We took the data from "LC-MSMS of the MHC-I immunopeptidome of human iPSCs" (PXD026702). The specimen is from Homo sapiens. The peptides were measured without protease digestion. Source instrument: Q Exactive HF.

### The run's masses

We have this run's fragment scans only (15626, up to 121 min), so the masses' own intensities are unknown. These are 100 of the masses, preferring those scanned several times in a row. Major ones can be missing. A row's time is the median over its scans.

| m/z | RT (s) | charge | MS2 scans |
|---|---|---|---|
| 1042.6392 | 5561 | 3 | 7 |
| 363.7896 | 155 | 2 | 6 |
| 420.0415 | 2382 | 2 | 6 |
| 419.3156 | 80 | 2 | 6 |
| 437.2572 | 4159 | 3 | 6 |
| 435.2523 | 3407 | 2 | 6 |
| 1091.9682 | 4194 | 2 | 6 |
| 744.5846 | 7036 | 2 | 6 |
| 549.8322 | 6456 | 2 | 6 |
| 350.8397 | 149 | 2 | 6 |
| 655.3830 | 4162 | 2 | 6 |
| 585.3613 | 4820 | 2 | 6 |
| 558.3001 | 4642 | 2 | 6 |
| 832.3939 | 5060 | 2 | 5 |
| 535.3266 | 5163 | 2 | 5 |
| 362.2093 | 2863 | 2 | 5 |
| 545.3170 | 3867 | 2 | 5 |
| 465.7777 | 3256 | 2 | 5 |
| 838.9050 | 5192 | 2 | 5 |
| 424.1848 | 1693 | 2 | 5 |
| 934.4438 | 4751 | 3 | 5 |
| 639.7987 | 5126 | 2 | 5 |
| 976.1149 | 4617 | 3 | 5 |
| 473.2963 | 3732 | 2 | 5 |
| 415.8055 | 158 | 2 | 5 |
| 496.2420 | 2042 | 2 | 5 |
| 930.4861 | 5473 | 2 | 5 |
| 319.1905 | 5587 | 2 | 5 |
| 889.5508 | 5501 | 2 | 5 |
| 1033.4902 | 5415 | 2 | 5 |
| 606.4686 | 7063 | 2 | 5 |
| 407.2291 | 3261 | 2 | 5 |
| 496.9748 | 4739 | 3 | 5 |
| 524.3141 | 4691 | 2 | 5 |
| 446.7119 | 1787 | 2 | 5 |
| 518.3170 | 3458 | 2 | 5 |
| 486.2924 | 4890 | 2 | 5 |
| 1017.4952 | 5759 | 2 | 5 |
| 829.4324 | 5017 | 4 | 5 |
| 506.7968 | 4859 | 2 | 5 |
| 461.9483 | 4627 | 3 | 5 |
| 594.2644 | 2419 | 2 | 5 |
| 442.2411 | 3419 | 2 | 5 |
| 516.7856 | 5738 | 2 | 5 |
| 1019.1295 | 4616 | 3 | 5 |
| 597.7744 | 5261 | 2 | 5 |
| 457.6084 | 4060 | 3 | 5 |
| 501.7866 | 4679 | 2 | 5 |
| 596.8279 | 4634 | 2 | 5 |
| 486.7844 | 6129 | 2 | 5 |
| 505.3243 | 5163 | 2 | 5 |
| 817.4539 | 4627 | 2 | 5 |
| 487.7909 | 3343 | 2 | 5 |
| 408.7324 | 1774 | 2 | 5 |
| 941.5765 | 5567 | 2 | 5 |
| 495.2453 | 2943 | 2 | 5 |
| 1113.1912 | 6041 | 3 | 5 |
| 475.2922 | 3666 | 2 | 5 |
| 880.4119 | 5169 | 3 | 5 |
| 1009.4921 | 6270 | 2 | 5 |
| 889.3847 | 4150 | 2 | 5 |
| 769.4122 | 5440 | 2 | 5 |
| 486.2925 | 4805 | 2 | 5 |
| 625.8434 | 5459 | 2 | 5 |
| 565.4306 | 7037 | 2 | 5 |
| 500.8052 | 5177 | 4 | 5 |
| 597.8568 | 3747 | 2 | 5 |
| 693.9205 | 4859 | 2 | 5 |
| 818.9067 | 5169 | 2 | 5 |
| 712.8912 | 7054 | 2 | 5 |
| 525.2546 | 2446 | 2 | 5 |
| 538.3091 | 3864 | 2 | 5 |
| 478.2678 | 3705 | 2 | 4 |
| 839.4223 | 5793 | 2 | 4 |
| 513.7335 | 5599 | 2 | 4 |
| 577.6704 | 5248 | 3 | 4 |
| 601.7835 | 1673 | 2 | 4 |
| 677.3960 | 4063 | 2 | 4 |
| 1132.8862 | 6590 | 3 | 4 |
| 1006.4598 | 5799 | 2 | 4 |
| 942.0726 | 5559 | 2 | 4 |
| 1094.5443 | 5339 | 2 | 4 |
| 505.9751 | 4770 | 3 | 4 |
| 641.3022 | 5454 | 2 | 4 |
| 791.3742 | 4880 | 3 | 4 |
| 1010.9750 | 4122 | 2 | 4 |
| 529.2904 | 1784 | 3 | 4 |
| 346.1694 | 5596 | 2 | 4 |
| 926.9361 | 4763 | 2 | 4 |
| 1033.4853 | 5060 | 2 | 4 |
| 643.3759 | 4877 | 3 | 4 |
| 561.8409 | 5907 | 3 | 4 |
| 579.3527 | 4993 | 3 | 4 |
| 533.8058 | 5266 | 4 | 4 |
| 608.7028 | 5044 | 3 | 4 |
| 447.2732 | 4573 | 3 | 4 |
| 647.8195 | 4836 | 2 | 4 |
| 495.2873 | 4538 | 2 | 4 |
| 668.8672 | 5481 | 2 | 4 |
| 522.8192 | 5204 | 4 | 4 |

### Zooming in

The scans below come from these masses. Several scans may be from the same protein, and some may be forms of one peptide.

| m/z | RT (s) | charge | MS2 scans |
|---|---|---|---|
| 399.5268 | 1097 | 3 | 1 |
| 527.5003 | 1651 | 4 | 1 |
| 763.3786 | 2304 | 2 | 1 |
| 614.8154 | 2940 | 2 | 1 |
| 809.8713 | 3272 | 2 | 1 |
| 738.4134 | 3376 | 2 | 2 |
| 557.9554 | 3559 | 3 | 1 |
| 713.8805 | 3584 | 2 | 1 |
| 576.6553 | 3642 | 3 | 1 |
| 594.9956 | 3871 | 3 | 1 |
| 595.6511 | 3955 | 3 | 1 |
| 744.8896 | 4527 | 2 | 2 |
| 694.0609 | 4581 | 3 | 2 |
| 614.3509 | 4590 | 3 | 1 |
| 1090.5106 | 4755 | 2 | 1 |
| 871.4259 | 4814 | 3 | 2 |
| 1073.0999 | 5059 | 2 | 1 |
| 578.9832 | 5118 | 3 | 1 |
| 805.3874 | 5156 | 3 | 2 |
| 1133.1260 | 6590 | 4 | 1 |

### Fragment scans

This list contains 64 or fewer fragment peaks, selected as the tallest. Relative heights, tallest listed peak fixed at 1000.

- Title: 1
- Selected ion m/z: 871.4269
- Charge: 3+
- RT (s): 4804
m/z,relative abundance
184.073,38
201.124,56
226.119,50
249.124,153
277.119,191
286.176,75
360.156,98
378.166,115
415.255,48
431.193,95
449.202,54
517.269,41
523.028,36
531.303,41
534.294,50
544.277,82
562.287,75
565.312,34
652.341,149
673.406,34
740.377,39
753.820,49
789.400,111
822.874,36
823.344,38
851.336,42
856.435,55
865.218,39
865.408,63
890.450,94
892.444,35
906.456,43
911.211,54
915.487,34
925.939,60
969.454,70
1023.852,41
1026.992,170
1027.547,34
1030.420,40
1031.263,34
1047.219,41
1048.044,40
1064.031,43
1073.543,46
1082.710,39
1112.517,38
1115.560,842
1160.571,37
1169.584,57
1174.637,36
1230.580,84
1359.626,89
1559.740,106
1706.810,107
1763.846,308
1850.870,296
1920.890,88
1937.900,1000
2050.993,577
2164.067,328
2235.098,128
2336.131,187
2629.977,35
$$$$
Fragment matches: y(4) = 565.312; y(5) +S = 652.341; y(6) +H = 789.400; y(7) +T = 890.450; y(9) +PQ = 1115.560; y(10) +D = 1230.580; y(11) +E = 1359.626; y(13) +SL = 1559.740; y(14) +F = 1706.810; y(15) +G = 1763.846; y(16) +S = 1850.870; y(16)++ = 925.939; y(17) +S = 1937.900; y(17)++ = 969.454; y(18) +L = 2050.993; y(19) +L = 2164.067; y(20) +A = 2235.098; y(21) +T = 2336.131; b(2) +FE = 277.119; b(3) +T = 378.166; b(4) +A = 449.202; b(5) +L = 562.287; b(9) = 906.456; y(17)-NH3 = 1920.890; y(19)-H2O++ = 1073.543; b(3)-H2O = 360.156; b(4)-H2O = 431.193; b(5)-H2O = 544.277; a(2) = 249.124; a(5) = 534.294; int. LS = 201.124; int. PQ = 226.119; int. TAL = 286.176
Best match: FETALLSSGFSLEDPQTHSNRIY
Estimated confidence: almost certain

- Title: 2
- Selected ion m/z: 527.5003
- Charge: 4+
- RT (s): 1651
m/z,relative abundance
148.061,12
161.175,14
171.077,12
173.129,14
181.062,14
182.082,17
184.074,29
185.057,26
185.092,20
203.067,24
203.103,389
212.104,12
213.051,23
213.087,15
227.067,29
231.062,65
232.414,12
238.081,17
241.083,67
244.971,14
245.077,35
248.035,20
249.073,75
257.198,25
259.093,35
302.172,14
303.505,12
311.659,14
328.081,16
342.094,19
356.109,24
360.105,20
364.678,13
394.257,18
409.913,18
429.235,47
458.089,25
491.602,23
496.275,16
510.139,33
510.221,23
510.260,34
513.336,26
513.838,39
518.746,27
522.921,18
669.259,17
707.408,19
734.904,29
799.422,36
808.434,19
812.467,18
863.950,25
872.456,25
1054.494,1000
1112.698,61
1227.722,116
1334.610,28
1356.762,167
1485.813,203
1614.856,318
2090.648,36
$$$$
Fragment matches: y(2) +DD = 249.073; b(2) +KK = 257.198; b(3) +H = 394.257; b(8)++ = 513.336; b(9) +S = 1112.698; b(10) +D = 1227.722; b(10)+++ = 409.913; b(11) +E = 1356.762; b(12) +E = 1485.813; b(13) +E = 1614.856; b(14)++ +E = 872.456; y(2)-H2O = 231.062; b(13)-NH3++ = 799.422; int. EDD-H2O = 342.094; int. EDD = 360.105
Best match: KKHKKYVISDEEEEDDD
Estimated confidence: almost certain

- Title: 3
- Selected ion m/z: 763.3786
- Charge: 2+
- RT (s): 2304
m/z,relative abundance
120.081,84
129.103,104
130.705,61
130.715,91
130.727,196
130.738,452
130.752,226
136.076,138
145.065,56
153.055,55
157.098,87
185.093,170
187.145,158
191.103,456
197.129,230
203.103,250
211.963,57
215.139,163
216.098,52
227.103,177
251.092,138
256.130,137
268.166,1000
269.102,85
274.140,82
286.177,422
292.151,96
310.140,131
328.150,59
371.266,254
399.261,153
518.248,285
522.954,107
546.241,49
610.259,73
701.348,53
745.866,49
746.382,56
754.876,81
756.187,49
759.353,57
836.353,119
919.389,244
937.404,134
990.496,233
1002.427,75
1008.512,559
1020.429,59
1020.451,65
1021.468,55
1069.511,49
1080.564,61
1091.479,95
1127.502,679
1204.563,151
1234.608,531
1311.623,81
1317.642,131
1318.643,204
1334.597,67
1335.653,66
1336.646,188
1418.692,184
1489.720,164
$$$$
Fragment matches: y(2) +TA = 191.103; y(3) +T = 292.151; y(5) +PE = 518.248; y(11) = 1127.502; y(13) +AL = 1311.623; b(2) +LT = 215.139; b(3) +A = 286.177; b(4) +L = 399.261; b(10) = 1008.512; b(12) +PE = 1234.608; b(13) +T = 1335.653; y(3)-H2O = 274.140; b(2)-H2O = 197.129; b(3)-H2O = 268.166; b(10)-H2O = 990.496; b(13)-H2O = 1317.642; b(14)-H2O = 1418.692; a(2) = 187.145; a(4) = 371.266; int. SP-CO = 157.098; int. SP = 185.093; int. TT = 203.103; int. PE = 227.103; int. PET-H2O = 310.140; int. PET = 328.150; int. PNHSSS = 610.259; b(13)-H2O iso1 = 1318.643
Best match: LTALPNHSSSPETTA
Estimated confidence: highly likely

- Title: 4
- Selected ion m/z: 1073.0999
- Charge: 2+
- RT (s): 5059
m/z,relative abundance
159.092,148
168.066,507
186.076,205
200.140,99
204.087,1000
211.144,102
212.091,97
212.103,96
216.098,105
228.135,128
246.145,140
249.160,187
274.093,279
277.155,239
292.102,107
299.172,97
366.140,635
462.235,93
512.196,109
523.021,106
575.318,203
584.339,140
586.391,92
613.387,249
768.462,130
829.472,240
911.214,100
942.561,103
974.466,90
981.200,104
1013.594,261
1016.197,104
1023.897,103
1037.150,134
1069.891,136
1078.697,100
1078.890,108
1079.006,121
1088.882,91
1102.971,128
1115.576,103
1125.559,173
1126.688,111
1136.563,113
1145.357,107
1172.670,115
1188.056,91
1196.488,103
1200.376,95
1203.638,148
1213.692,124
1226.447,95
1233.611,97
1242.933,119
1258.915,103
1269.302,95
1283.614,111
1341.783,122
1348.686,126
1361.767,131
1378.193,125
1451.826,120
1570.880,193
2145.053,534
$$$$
Fragment matches: y(2) +NL = 246.145; y(5) +KLV = 586.391; y(7) +NE = 829.472; y(8) +L = 942.561; y(9) +A = 1013.594; y(10) +I = 1126.688; y(12) +SQ = 1341.783; y(14) +TQ = 1570.880; b(2) +YL = 277.155; b(4) +AN = 462.235; b(5) +L = 575.318; b(11) = 1203.638; y(2)-H2O = 228.135; y(13)-H2O = 1451.826; b(10)-NH3 = 1115.576; a(2) = 249.160; int. LAN = 299.172
Best match: YLANLTQSQIALNEKLVNL
Estimated confidence: almost certain

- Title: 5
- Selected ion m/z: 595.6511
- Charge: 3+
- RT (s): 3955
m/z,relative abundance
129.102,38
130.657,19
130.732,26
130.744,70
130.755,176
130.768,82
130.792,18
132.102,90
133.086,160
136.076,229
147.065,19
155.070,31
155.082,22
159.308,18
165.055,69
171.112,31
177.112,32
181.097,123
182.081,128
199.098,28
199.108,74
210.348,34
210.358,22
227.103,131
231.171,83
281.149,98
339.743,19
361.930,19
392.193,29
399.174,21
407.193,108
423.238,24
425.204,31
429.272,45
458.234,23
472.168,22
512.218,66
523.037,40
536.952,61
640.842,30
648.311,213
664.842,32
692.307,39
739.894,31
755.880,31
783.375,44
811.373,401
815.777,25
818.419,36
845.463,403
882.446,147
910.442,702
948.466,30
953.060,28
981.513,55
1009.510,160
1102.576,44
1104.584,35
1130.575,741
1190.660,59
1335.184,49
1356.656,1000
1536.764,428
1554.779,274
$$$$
Fragment matches: y(1) +L = 132.102; y(2) +V = 231.171; y(4) +PT = 429.272; b(2) +LG = 171.112; b(8) = 845.463; b(8)++ = 423.238; b(11) +PGM = 1130.575; b(13) +PE = 1356.656; b(15) +PT = 1554.779; b(10)-H2O = 981.513; b(15)-H2O = 1536.764; b(16)-H2O++ = 818.419; int. PG = 155.082; int. PT-H2O = 181.097; int. PT = 199.108; int. PE = 227.103; int. PEPT = 425.204; int. PGMPE = 512.218
Best match: LGFKRGADPGMPEPTVL
Estimated confidence: highly likely

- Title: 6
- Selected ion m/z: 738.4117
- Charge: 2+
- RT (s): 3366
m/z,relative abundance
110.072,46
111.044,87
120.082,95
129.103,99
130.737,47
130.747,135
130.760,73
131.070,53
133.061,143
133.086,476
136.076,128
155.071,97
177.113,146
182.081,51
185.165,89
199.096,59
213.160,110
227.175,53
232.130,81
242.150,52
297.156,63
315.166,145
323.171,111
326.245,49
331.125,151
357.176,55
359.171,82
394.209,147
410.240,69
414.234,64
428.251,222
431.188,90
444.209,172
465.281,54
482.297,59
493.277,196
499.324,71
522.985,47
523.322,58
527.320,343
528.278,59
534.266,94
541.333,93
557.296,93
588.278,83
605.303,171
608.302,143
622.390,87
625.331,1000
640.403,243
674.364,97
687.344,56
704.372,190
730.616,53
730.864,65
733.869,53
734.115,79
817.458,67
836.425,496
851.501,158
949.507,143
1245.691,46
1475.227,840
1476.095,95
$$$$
Fragment matches: y(1) +N = 133.061; y(2) +V = 232.130; y(5) +PQA = 528.278; y(6) +P = 625.331; y(8) +PN = 836.425; y(9) +L = 949.507; b(2) +IV = 213.160; b(4) +SQ = 428.251; b(5) +V = 527.320; b(6) +L = 640.403; b(8) +PN = 851.501; y(6)-NH3 = 608.302; b(4)-H2O = 410.240; b(6)-H2O = 622.390; a(2) = 185.165; a(5) = 499.324; int. PQA = 297.156; int. VSQ = 315.166; int. PPQ = 323.171; int. PPQA = 394.209; int. VSQV = 414.234; int. PPQAV = 493.277; int. PNPPQ = 534.266; int. PNPPQA = 605.303
Best match: IVSQVLPNPPQAVN
Estimated confidence: almost certain

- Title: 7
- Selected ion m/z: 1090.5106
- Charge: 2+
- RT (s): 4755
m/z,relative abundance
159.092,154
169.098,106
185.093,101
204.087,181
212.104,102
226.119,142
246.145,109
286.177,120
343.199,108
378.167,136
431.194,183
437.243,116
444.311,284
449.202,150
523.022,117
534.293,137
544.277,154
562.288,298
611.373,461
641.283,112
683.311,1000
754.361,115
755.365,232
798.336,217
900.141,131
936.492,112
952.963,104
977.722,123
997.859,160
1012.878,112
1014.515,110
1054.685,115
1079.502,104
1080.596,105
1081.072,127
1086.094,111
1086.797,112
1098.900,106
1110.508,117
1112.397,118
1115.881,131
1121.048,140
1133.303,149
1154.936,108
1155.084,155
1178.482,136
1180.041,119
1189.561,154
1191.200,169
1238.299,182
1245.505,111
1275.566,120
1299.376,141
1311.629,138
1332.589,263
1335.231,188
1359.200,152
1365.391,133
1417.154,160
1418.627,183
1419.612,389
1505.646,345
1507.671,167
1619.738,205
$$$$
Against scan 1, the neutral mass is about 432.25 Da lighter. Recurring here: scan 1's b(3), b(4) and b(5). Shifted by that mass: scan 1's y(9) to 683.311 (y(6) here), y(10) to 798.336 (y(7) here), y(16) to 1418.627 (y(13) here), y(17) to 1505.646 (y(14) here).
Fragment matches: y(6) = 683.311; y(7) +D = 798.336; y(13) = 1418.627; y(14) +S = 1505.646; b(3) +FET = 378.167; b(4) +A = 449.202; b(5) +L = 562.288; b(4)-H2O = 431.194; b(5)-H2O = 544.277; a(5) = 534.293; int. TAL = 286.177
Best match: FETALLSSGFSLEDPQTHSN
Estimated confidence: highly likely

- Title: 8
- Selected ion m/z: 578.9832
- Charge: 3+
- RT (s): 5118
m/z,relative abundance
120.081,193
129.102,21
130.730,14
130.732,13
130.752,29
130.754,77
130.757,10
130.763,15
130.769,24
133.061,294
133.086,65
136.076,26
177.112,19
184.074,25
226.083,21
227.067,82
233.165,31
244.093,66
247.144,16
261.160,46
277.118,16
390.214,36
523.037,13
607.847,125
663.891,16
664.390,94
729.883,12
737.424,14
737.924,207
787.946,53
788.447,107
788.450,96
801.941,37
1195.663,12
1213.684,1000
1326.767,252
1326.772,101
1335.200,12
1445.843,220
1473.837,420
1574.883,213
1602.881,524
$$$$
Fragment matches: y(1) +N = 133.061; b(2) +LF = 261.160; b(10) = 1213.684; b(11) +L = 1326.767; b(11)++ = 663.891; b(12) +F = 1473.837; b(12)++ = 737.424; b(13) +E = 1602.881; b(13)++ = 801.941; y(2)-H2O = 244.093; b(10)-H2O = 1195.663; a(2) = 233.165; a(12) = 1445.843; a(13) = 1574.883; int. FE = 277.118; F immonium = 120.081
Best match: LFIPRRAPFDLFEN
Estimated confidence: highly likely

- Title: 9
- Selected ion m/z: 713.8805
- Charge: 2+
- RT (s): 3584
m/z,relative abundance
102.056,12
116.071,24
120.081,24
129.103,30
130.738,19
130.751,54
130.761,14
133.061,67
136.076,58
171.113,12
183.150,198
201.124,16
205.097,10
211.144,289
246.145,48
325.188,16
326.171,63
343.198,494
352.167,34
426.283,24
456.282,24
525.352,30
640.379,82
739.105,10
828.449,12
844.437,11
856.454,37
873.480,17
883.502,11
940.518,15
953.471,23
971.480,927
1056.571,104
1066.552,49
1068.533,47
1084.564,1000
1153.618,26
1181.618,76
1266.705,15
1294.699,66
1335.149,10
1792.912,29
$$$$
Fragment matches: y(1) +N = 133.061; y(2) +L = 246.145; y(3) +P = 343.198; y(4) +L = 456.282; b(4) = 426.283; b(5) +V = 525.352; b(6) +D = 640.379; b(8) +SE = 856.454; b(9) +D = 971.480; b(10) +L = 1084.564; b(11) +P = 1181.618; b(12) +L = 1294.699; y(3)-H2O = 325.188; y(3)-NH3 = 326.171; b(9)-H2O = 953.471; b(10)-H2O = 1066.552; a(10) = 1056.571; a(11) = 1153.618; a(12) = 1266.705; int. LP-CO = 183.150; int. LP = 211.144; E immonium = 102.056
Best match: IRGVVDSEDLPLN
Estimated confidence: highly likely
Runners-up: IRGVVDSEDIPLN [less likely]
I/L variants: identical fragment masses.

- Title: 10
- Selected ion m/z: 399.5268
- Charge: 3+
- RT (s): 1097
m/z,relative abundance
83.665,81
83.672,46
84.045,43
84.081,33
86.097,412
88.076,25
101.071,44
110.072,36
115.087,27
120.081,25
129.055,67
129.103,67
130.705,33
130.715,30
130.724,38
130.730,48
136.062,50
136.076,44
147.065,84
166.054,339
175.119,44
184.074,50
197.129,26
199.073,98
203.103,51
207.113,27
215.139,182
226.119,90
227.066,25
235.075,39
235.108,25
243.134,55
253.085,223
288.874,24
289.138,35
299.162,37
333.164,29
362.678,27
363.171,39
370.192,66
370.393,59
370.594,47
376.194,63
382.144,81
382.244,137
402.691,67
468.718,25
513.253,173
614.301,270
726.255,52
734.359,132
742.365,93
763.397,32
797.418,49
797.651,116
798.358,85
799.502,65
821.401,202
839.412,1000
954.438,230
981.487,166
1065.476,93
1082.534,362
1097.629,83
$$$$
Fragment matches: y(1) +R = 175.119; y(3) +SN = 376.194; y(4) +H = 513.253; y(5) +T = 614.301; y(6) +Q = 742.365; y(7) +P = 839.412; y(8) +D = 954.438; b(2) +LE = 243.134; y(6)-H2O++ = 362.678; y(6)-NH3++ = 363.171; y(7)-H2O = 821.401; y(8)-H2O++ = 468.718; y(9)-H2O = 1065.476; a(2) = 215.139; int. PQ = 226.119; E-H2O immonium = 84.045; L/I immonium = 86.097; Q immonium = 101.071; H immonium = 110.072
Best match: LEDPQTHSNR
Estimated confidence: almost certain

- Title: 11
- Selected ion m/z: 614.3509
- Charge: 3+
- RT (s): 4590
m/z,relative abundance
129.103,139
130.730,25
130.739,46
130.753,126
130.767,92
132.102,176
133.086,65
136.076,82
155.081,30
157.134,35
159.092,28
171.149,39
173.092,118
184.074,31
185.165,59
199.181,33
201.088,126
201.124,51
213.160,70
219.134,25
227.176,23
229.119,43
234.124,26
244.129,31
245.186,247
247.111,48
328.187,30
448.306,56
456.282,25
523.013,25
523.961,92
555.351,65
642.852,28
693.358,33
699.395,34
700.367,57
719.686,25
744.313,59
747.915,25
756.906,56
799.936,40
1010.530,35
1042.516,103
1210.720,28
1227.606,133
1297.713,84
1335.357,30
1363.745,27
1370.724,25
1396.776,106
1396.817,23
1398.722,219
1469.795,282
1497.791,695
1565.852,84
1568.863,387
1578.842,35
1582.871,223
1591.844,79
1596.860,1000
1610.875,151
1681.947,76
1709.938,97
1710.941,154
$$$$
Fragment matches: y(1) +L = 132.102; y(2) +L = 245.186; b(2) +AE = 201.088; b(7) = 744.313; b(10) +KAV = 1042.516; b(13) +KDL = 1398.722; b(14) +V = 1497.791; b(15) +V = 1596.860; b(16) +L = 1709.938; y(2)-H2O = 227.176; b(15)-H2O = 1578.842; a(2) = 173.092; a(3) = 244.129; a(13) = 1370.724; a(14) = 1469.795; a(15) = 1568.863; a(16) = 1681.947; int. LV-CO = 185.165; int. DL-CO = 201.124; int. LV = 213.160; int. DL = 229.119; int. DLV = 328.187; int. VKDL = 456.282; b(16) iso1 = 1710.941
Best match: AEADKNDKAVKDLVVLL
Estimated confidence: highly likely

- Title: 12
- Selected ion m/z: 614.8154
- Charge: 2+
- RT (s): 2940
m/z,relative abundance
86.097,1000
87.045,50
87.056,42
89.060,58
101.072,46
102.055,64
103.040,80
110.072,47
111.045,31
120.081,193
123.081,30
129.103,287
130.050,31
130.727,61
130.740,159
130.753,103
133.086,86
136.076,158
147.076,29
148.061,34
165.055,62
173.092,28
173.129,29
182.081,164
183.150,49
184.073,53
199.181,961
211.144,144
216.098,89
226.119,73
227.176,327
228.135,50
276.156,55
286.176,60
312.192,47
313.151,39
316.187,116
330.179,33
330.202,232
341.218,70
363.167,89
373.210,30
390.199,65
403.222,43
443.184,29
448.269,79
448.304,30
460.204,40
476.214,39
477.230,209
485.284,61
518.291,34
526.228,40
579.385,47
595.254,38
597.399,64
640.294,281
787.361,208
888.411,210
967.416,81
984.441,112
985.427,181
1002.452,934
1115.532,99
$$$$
Fragment matches: y(1) +E = 148.061; y(2) +K = 276.156; y(3) +N = 390.199; y(4) +S = 477.230; y(5) +Y = 640.294; y(6) +F = 787.361; y(7) +T = 888.411; y(8) +N = 1002.452; y(9) +I = 1115.532; b(2) +II = 227.176; b(3) +N = 341.218; y(1)-H2O = 130.050; y(4)-NH3 = 460.204; y(8)-H2O = 984.441; y(8)-NH3 = 985.427; a(2) = 199.181; int. NT = 216.098; int. IN = 228.135; int. SNK = 330.179; int. NTF = 363.167; int. NTFY = 526.228; L/I immonium = 86.097; N immonium = 87.056; E immonium = 102.055; F immonium = 120.081; Y immonium = 136.076
Best match: IINTFYSNKE
Estimated confidence: almost certain

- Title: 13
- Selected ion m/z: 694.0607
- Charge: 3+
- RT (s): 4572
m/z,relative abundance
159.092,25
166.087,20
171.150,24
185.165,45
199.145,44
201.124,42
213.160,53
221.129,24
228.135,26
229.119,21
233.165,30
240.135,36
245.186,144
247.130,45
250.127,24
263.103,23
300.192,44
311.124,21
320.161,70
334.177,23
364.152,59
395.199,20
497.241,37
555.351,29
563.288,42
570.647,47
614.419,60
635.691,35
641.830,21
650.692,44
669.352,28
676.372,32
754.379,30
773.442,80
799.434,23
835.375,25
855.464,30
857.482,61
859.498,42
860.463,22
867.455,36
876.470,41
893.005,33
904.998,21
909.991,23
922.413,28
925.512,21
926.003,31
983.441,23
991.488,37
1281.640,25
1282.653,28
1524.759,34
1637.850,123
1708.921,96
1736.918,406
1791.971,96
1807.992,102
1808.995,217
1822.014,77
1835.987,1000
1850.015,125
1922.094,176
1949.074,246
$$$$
Relative to scan 11, this peptide measures about 239.13 Da heavier. Shared peaks include that scan's y(2). Shifted by that mass: that scan's b(7) to 983.441 (b(9) here), b(10) to 1281.640 (b(12) here), b(13) to 1637.850 (b(15) here), b(14) to 1736.918 (b(16) here), b(15) to 1835.987 (b(17) here).
Fragment matches: y(2) +LL = 245.186; b(2) +[Gln->pyro-Glu]-QK = 240.135; b(7) = 754.379; b(9) +ND = 983.441; b(12) +KAV = 1281.640; b(14) +KD = 1524.759; b(15) +L = 1637.850; b(16) +V = 1736.918; b(17) +V = 1835.987; b(18) +L = 1949.074; b(17)-NH3++ = 909.991; a(16) = 1708.921; a(17) = 1807.992; int. VV-CO = 171.150; int. LV-CO = 185.165; int. VV = 199.145; int. DL-CO = 201.124; int. LV = 213.160; int. DL = 229.119; b(12) iso1 = 1282.653; a(17) iso1 = 1808.995
Best match: [Gln->pyro-Glu]-QKAEADKNDKAVKDLVVLL
Estimated confidence: almost certain

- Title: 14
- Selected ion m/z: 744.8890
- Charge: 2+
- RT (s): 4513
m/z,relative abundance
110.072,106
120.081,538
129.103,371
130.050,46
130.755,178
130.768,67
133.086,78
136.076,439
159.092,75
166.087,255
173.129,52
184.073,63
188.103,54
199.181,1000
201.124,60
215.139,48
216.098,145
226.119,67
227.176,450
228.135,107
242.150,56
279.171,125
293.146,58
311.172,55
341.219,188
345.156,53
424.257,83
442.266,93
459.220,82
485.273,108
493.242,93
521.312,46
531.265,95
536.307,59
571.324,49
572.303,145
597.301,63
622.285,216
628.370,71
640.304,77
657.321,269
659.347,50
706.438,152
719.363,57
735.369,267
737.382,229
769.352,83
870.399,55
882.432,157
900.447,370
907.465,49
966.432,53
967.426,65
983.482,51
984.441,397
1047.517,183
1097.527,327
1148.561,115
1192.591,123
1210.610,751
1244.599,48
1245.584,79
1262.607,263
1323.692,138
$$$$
Compared with scan 12, this peptide measures about 260.15 Da heavier. Recurring here: that scan's b(2) and b(3). Moved by the same mass: scan 12's y(2) to 536.307 (y(4) here), y(4) to 737.382 (y(6) here), y(5) to 900.447 (y(7) here), y(6) to 1047.517 (y(8) here), y(7) to 1148.561 (y(9) here).
Fragment matches: y(1) +F = 166.087; y(2) +I = 279.171; y(4) +KE = 536.307; y(6) +SN = 737.382; y(7) +Y = 900.447; y(8) +F = 1047.517; y(9) +T = 1148.561; y(10) +N = 1262.607; b(2) +II = 227.176; b(3) +N = 341.219; b(4) +T = 442.266; b(10) = 1210.610; b(11) +I = 1323.692; y(7)-H2O = 882.432; y(10)-H2O = 1244.599; y(10)-NH3 = 1245.584; b(4)-H2O = 424.257; b(5)-H2O = 571.324; b(5)-NH3 = 572.303; b(6)-NH3 = 735.369; b(10)-H2O = 1192.591; b(10)-NH3++ = 597.301; a(2) = 199.181; int. NT-CO = 188.103; int. NT = 216.098; int. IN = 228.135; int. SNKE = 459.220; int. NKEI = 485.273; int. YSNK = 493.242; F immonium = 120.081; Y immonium = 136.076
Best match: IINTFYSNKEIF
Estimated confidence: almost certain

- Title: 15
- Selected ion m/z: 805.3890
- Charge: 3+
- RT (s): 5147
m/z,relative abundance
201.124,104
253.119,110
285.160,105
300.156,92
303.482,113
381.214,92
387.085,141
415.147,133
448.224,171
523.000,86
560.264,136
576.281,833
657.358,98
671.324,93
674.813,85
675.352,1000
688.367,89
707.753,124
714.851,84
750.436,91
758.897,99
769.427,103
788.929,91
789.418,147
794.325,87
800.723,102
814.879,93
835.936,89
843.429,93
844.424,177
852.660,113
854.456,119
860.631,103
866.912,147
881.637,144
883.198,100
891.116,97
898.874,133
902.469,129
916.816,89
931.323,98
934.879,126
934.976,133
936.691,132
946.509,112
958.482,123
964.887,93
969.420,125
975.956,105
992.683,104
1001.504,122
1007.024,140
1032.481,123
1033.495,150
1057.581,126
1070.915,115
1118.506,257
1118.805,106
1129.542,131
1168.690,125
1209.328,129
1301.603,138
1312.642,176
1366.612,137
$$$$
Fragment matches: y(2) +SF = 253.119; y(3) +K = 381.214; y(5) +LY = 657.358; y(7) +AD = 843.429; b(4) = 415.147; b(10) = 1118.506
Best match: SPDDPSRYISPDQLADLYKSF
Estimated confidence: highly likely

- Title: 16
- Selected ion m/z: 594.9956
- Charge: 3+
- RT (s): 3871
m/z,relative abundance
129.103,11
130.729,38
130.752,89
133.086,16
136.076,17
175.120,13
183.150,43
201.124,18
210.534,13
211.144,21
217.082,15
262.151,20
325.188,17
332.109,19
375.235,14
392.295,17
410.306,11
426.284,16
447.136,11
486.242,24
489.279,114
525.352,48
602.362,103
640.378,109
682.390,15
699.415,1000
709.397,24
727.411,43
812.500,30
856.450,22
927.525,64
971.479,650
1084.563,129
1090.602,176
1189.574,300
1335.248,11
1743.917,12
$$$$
Relative to scan 9, the neutral mass is about 356.22 Da heavier. The peaks in common include that scan's b(4), b(5), b(6), b(8), b(9) and b(10). Moved by the same mass: that scan's y(1) to 489.279 (y(4) here), y(2) to 602.362 (y(5) here), y(3) to 699.415 (y(6) here), y(4) to 812.500 (y(7) here).
Fragment matches: y(1) +R = 175.120; y(2) +S = 262.151; y(3) +I = 375.235; y(4) +N = 489.279; y(5) +L = 602.362; y(6) +P = 699.415; y(7) +L = 812.500; y(8) +D = 927.525; b(4) = 426.284; b(5) +V = 525.352; b(6) +D = 640.378; b(7) +S = 727.411; b(8) +E = 856.450; b(9) +D = 971.479; b(9)++ = 486.242; b(10) +L = 1084.563; y(6)-NH3 = 682.390; b(7)-H2O = 709.397; int. LP-CO = 183.150; int. IS = 201.124; int. LP = 211.144; int. SE = 217.082; int. PLN = 325.188; int. DSE = 332.109; int. DSED = 447.136
Best match: IRGVVDSEDLPLNISR
Estimated confidence: highly likely
Runners-up: IRGVVDSEDIPLNLSR [less likely]
I/L variants: identical fragment masses.

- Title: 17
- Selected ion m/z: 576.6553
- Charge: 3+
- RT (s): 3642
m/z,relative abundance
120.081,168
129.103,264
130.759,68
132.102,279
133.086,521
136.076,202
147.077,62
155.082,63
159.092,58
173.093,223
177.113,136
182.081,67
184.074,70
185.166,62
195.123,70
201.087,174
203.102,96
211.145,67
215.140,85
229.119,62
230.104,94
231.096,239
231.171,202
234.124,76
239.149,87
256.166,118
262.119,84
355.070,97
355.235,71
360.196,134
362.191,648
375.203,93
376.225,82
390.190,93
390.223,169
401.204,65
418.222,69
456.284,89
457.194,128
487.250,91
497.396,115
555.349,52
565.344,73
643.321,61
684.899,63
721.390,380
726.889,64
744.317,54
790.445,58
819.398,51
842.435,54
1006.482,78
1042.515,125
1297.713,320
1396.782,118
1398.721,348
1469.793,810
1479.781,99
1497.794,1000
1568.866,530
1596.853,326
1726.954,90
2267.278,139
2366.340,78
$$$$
Compared with scan 11, the neutral mass is about 113.09 Da lighter. Shared peaks include scan 11's b(2), b(7), b(10), b(13), b(14), b(15) and y(1).
Fragment matches: y(1) +L = 132.102; y(2) +V = 231.171; b(2) +AE = 201.087; b(7) = 744.317; b(10) +KAV = 1042.515; b(12)++ +KD = 643.321; b(13) +L = 1398.721; b(14) +V = 1497.794; b(15) +V = 1596.853; b(14)-H2O = 1479.781; a(2) = 173.093; a(14) = 1469.793; a(15) = 1568.866; int. VKDL = 456.284
Best match: AEADKNDKAVKDLVVL
Estimated confidence: highly likely

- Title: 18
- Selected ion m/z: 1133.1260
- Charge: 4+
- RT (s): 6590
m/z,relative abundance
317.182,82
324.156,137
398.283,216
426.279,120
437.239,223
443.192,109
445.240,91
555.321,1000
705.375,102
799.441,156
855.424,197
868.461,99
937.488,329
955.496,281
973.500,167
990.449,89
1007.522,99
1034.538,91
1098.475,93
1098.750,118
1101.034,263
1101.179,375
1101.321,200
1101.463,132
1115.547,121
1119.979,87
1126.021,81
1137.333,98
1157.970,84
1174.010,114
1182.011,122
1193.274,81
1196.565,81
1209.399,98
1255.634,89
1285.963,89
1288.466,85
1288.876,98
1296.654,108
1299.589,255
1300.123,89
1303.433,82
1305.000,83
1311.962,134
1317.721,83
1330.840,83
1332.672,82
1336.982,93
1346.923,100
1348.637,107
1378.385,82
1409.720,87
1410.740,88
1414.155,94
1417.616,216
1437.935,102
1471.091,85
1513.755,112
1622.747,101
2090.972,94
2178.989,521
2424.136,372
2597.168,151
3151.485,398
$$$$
Fragment matches: -
Best match: unknown

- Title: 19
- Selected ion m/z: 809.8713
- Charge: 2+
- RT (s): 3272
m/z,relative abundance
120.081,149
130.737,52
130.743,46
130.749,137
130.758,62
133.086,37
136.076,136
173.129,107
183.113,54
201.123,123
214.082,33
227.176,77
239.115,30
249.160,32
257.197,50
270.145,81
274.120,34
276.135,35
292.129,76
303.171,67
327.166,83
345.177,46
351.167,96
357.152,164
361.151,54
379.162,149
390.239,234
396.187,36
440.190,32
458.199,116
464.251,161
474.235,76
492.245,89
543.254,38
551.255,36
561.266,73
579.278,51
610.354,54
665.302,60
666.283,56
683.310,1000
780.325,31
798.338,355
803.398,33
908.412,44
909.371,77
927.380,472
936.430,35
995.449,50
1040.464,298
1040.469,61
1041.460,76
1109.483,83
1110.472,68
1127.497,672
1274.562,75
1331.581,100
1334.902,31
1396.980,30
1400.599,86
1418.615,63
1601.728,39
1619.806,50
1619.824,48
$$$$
Relative to scan 7, this peptide measures about 561.28 Da lighter. Shared peaks include that scan's y(6), y(7) and y(13).
Fragment matches: y(3) +HSN = 357.152; y(4) +T = 458.199; y(6) +PQ = 683.310; y(7) +D = 798.338; y(8) +E = 927.380; y(9) +L = 1040.464; y(10) +S = 1127.497; y(11) +F = 1274.562; y(12) +G = 1331.581; y(13) +S = 1418.615; b(2) +LS = 201.123; b(4) +SG = 345.177; b(5) +F = 492.245; b(6) +S = 579.278; b(9) +LED = 936.430; y(4)-H2O = 440.190; y(6)-H2O = 665.302; y(6)-NH3 = 666.283; y(7)-H2O = 780.325; y(8)-H2O = 909.371; y(10)-H2O = 1109.483; y(10)-NH3 = 1110.472; y(13)-H2O = 1400.599; b(2)-H2O = 183.113; b(3)-H2O = 270.145; b(4)-H2O = 327.166; b(5)-H2O = 474.235; b(6)-H2O = 561.266; b(8)-H2O = 803.398; a(2) = 173.129; a(5) = 464.251; int. TH = 239.115; int. SGF-H2O = 274.120; int. SGF = 292.129; int. SSGF = 379.162; int. PQTHS = 551.255; F immonium = 120.081; y(9) iso1 = 1041.460
Best match: LSSGFSLEDPQTHSN
Estimated confidence: almost certain

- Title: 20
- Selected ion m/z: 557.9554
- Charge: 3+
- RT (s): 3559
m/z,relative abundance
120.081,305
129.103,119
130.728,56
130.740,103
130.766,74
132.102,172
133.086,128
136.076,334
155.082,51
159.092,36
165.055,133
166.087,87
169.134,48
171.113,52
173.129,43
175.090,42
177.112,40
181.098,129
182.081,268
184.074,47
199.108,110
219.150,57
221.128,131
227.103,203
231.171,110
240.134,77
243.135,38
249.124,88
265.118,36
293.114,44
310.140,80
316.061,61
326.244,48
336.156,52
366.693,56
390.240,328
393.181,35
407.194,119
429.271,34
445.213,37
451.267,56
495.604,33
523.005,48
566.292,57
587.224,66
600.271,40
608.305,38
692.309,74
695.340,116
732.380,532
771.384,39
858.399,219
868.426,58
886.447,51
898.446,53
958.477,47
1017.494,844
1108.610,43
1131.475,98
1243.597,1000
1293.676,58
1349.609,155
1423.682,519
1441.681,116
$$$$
Relative to scan 5, the neutral mass is about 113.09 Da lighter. Recurring here: scan 5's y(1), y(2) and y(4). Moved by the same mass, divided by the ion's charge: scan 5's b(8) to 732.380 (b(7) here), b(8)++ to 366.693 (b(7)++ here), b(11) to 1017.494 (b(10) here), b(15) to 1441.681 (b(14) here).
Fragment matches: y(1) +L = 132.102; y(2) +V = 231.171; y(4) +PT = 429.271; b(7) = 732.380; b(7)++ = 366.693; b(9) +PG = 886.447; b(10) +M = 1017.494; b(12) +PE = 1243.597; b(14) +PT = 1441.681; b(14)-H2O = 1423.682; int. PG = 155.082; int. PT-CO = 171.113; int. PT-H2O = 181.098; int. PT = 199.108; int. PE = 227.103; F immonium = 120.081
Best match: GFKRGADPGMPEPTVL
Estimated confidence: highly likely

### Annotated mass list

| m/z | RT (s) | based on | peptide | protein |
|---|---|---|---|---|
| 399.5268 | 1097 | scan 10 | LEDPQTHSNR | HSP90AB1 |
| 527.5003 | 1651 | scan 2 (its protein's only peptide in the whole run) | KKHKKYVISDEEEEDDD | LEO1 (rests on one peptide) |
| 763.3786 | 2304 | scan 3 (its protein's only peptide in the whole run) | LTALPNHSSSPETTA | TRMT13 (rests on one peptide) |
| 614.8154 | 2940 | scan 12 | IINTFYSNKE | HSP90AB1 (or a close relative) |
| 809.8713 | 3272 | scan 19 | LSSGFSLEDPQTHSN | HSP90AB1 (or a close relative) |
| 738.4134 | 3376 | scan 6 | IVSQVLPNPPQAVN | SKA3 |
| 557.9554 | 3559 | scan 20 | GFKRGADPGMPEPTVL | TOMM7 |
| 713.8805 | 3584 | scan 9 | IRGVVDSEDLPLN | HSP90AB1 (or a close relative) |
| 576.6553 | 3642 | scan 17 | AEADKNDKAVKDLVVL | HSP90AB1 (or a close relative) |
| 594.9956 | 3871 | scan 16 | IRGVVDSEDLPLNISR | HSP90AB1 (or a close relative) |
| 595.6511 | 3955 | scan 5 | LGFKRGADPGMPEPTVL | TOMM7 |
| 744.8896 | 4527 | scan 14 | IINTFYSNKEIF | HSP90AB1 (or a close relative) |
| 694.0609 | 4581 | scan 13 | [Gln->pyro-Glu]-QKAEADKNDKAVKDLVVLL | HSP90AB1 (or a close relative) |
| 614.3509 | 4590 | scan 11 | AEADKNDKAVKDLVVLL | HSP90AB1 (or a close relative) |
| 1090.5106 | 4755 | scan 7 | FETALLSSGFSLEDPQTHSN | HSP90AB1 (or a close relative) |
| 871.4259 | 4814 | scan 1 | FETALLSSGFSLEDPQTHSNRIY | HSP90AB1 |
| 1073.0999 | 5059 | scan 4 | YLANLTQSQIALNEKLVNL | EIF3F |
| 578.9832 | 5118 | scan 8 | LFIPRRAPFDLFEN | HSP90AB1 |
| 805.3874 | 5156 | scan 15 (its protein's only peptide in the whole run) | SPDDPSRYISPDQLADLYKSF | ENO1 (rests on one peptide) |
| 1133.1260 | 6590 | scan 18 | unassigned | - |

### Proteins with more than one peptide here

- Scans 1, 7, 8, 9, 10, 11, 12, 13, 14, 16, 17 and 19: 12 peptides of Heat shock protein HSP 90-beta (HSP90AB1, P08238). These scans cover residues 28-39, 333-346, 377-392 and 640-681 of its 724 residues. 9 of the peptides could also come from a close relative.
- Scans 5 and 20: 2 peptides of Mitochondrial import receptor subunit TOM7 homolog (TOMM7, Q9P0U1). These scans cover residues 34-50 of its 55 residues.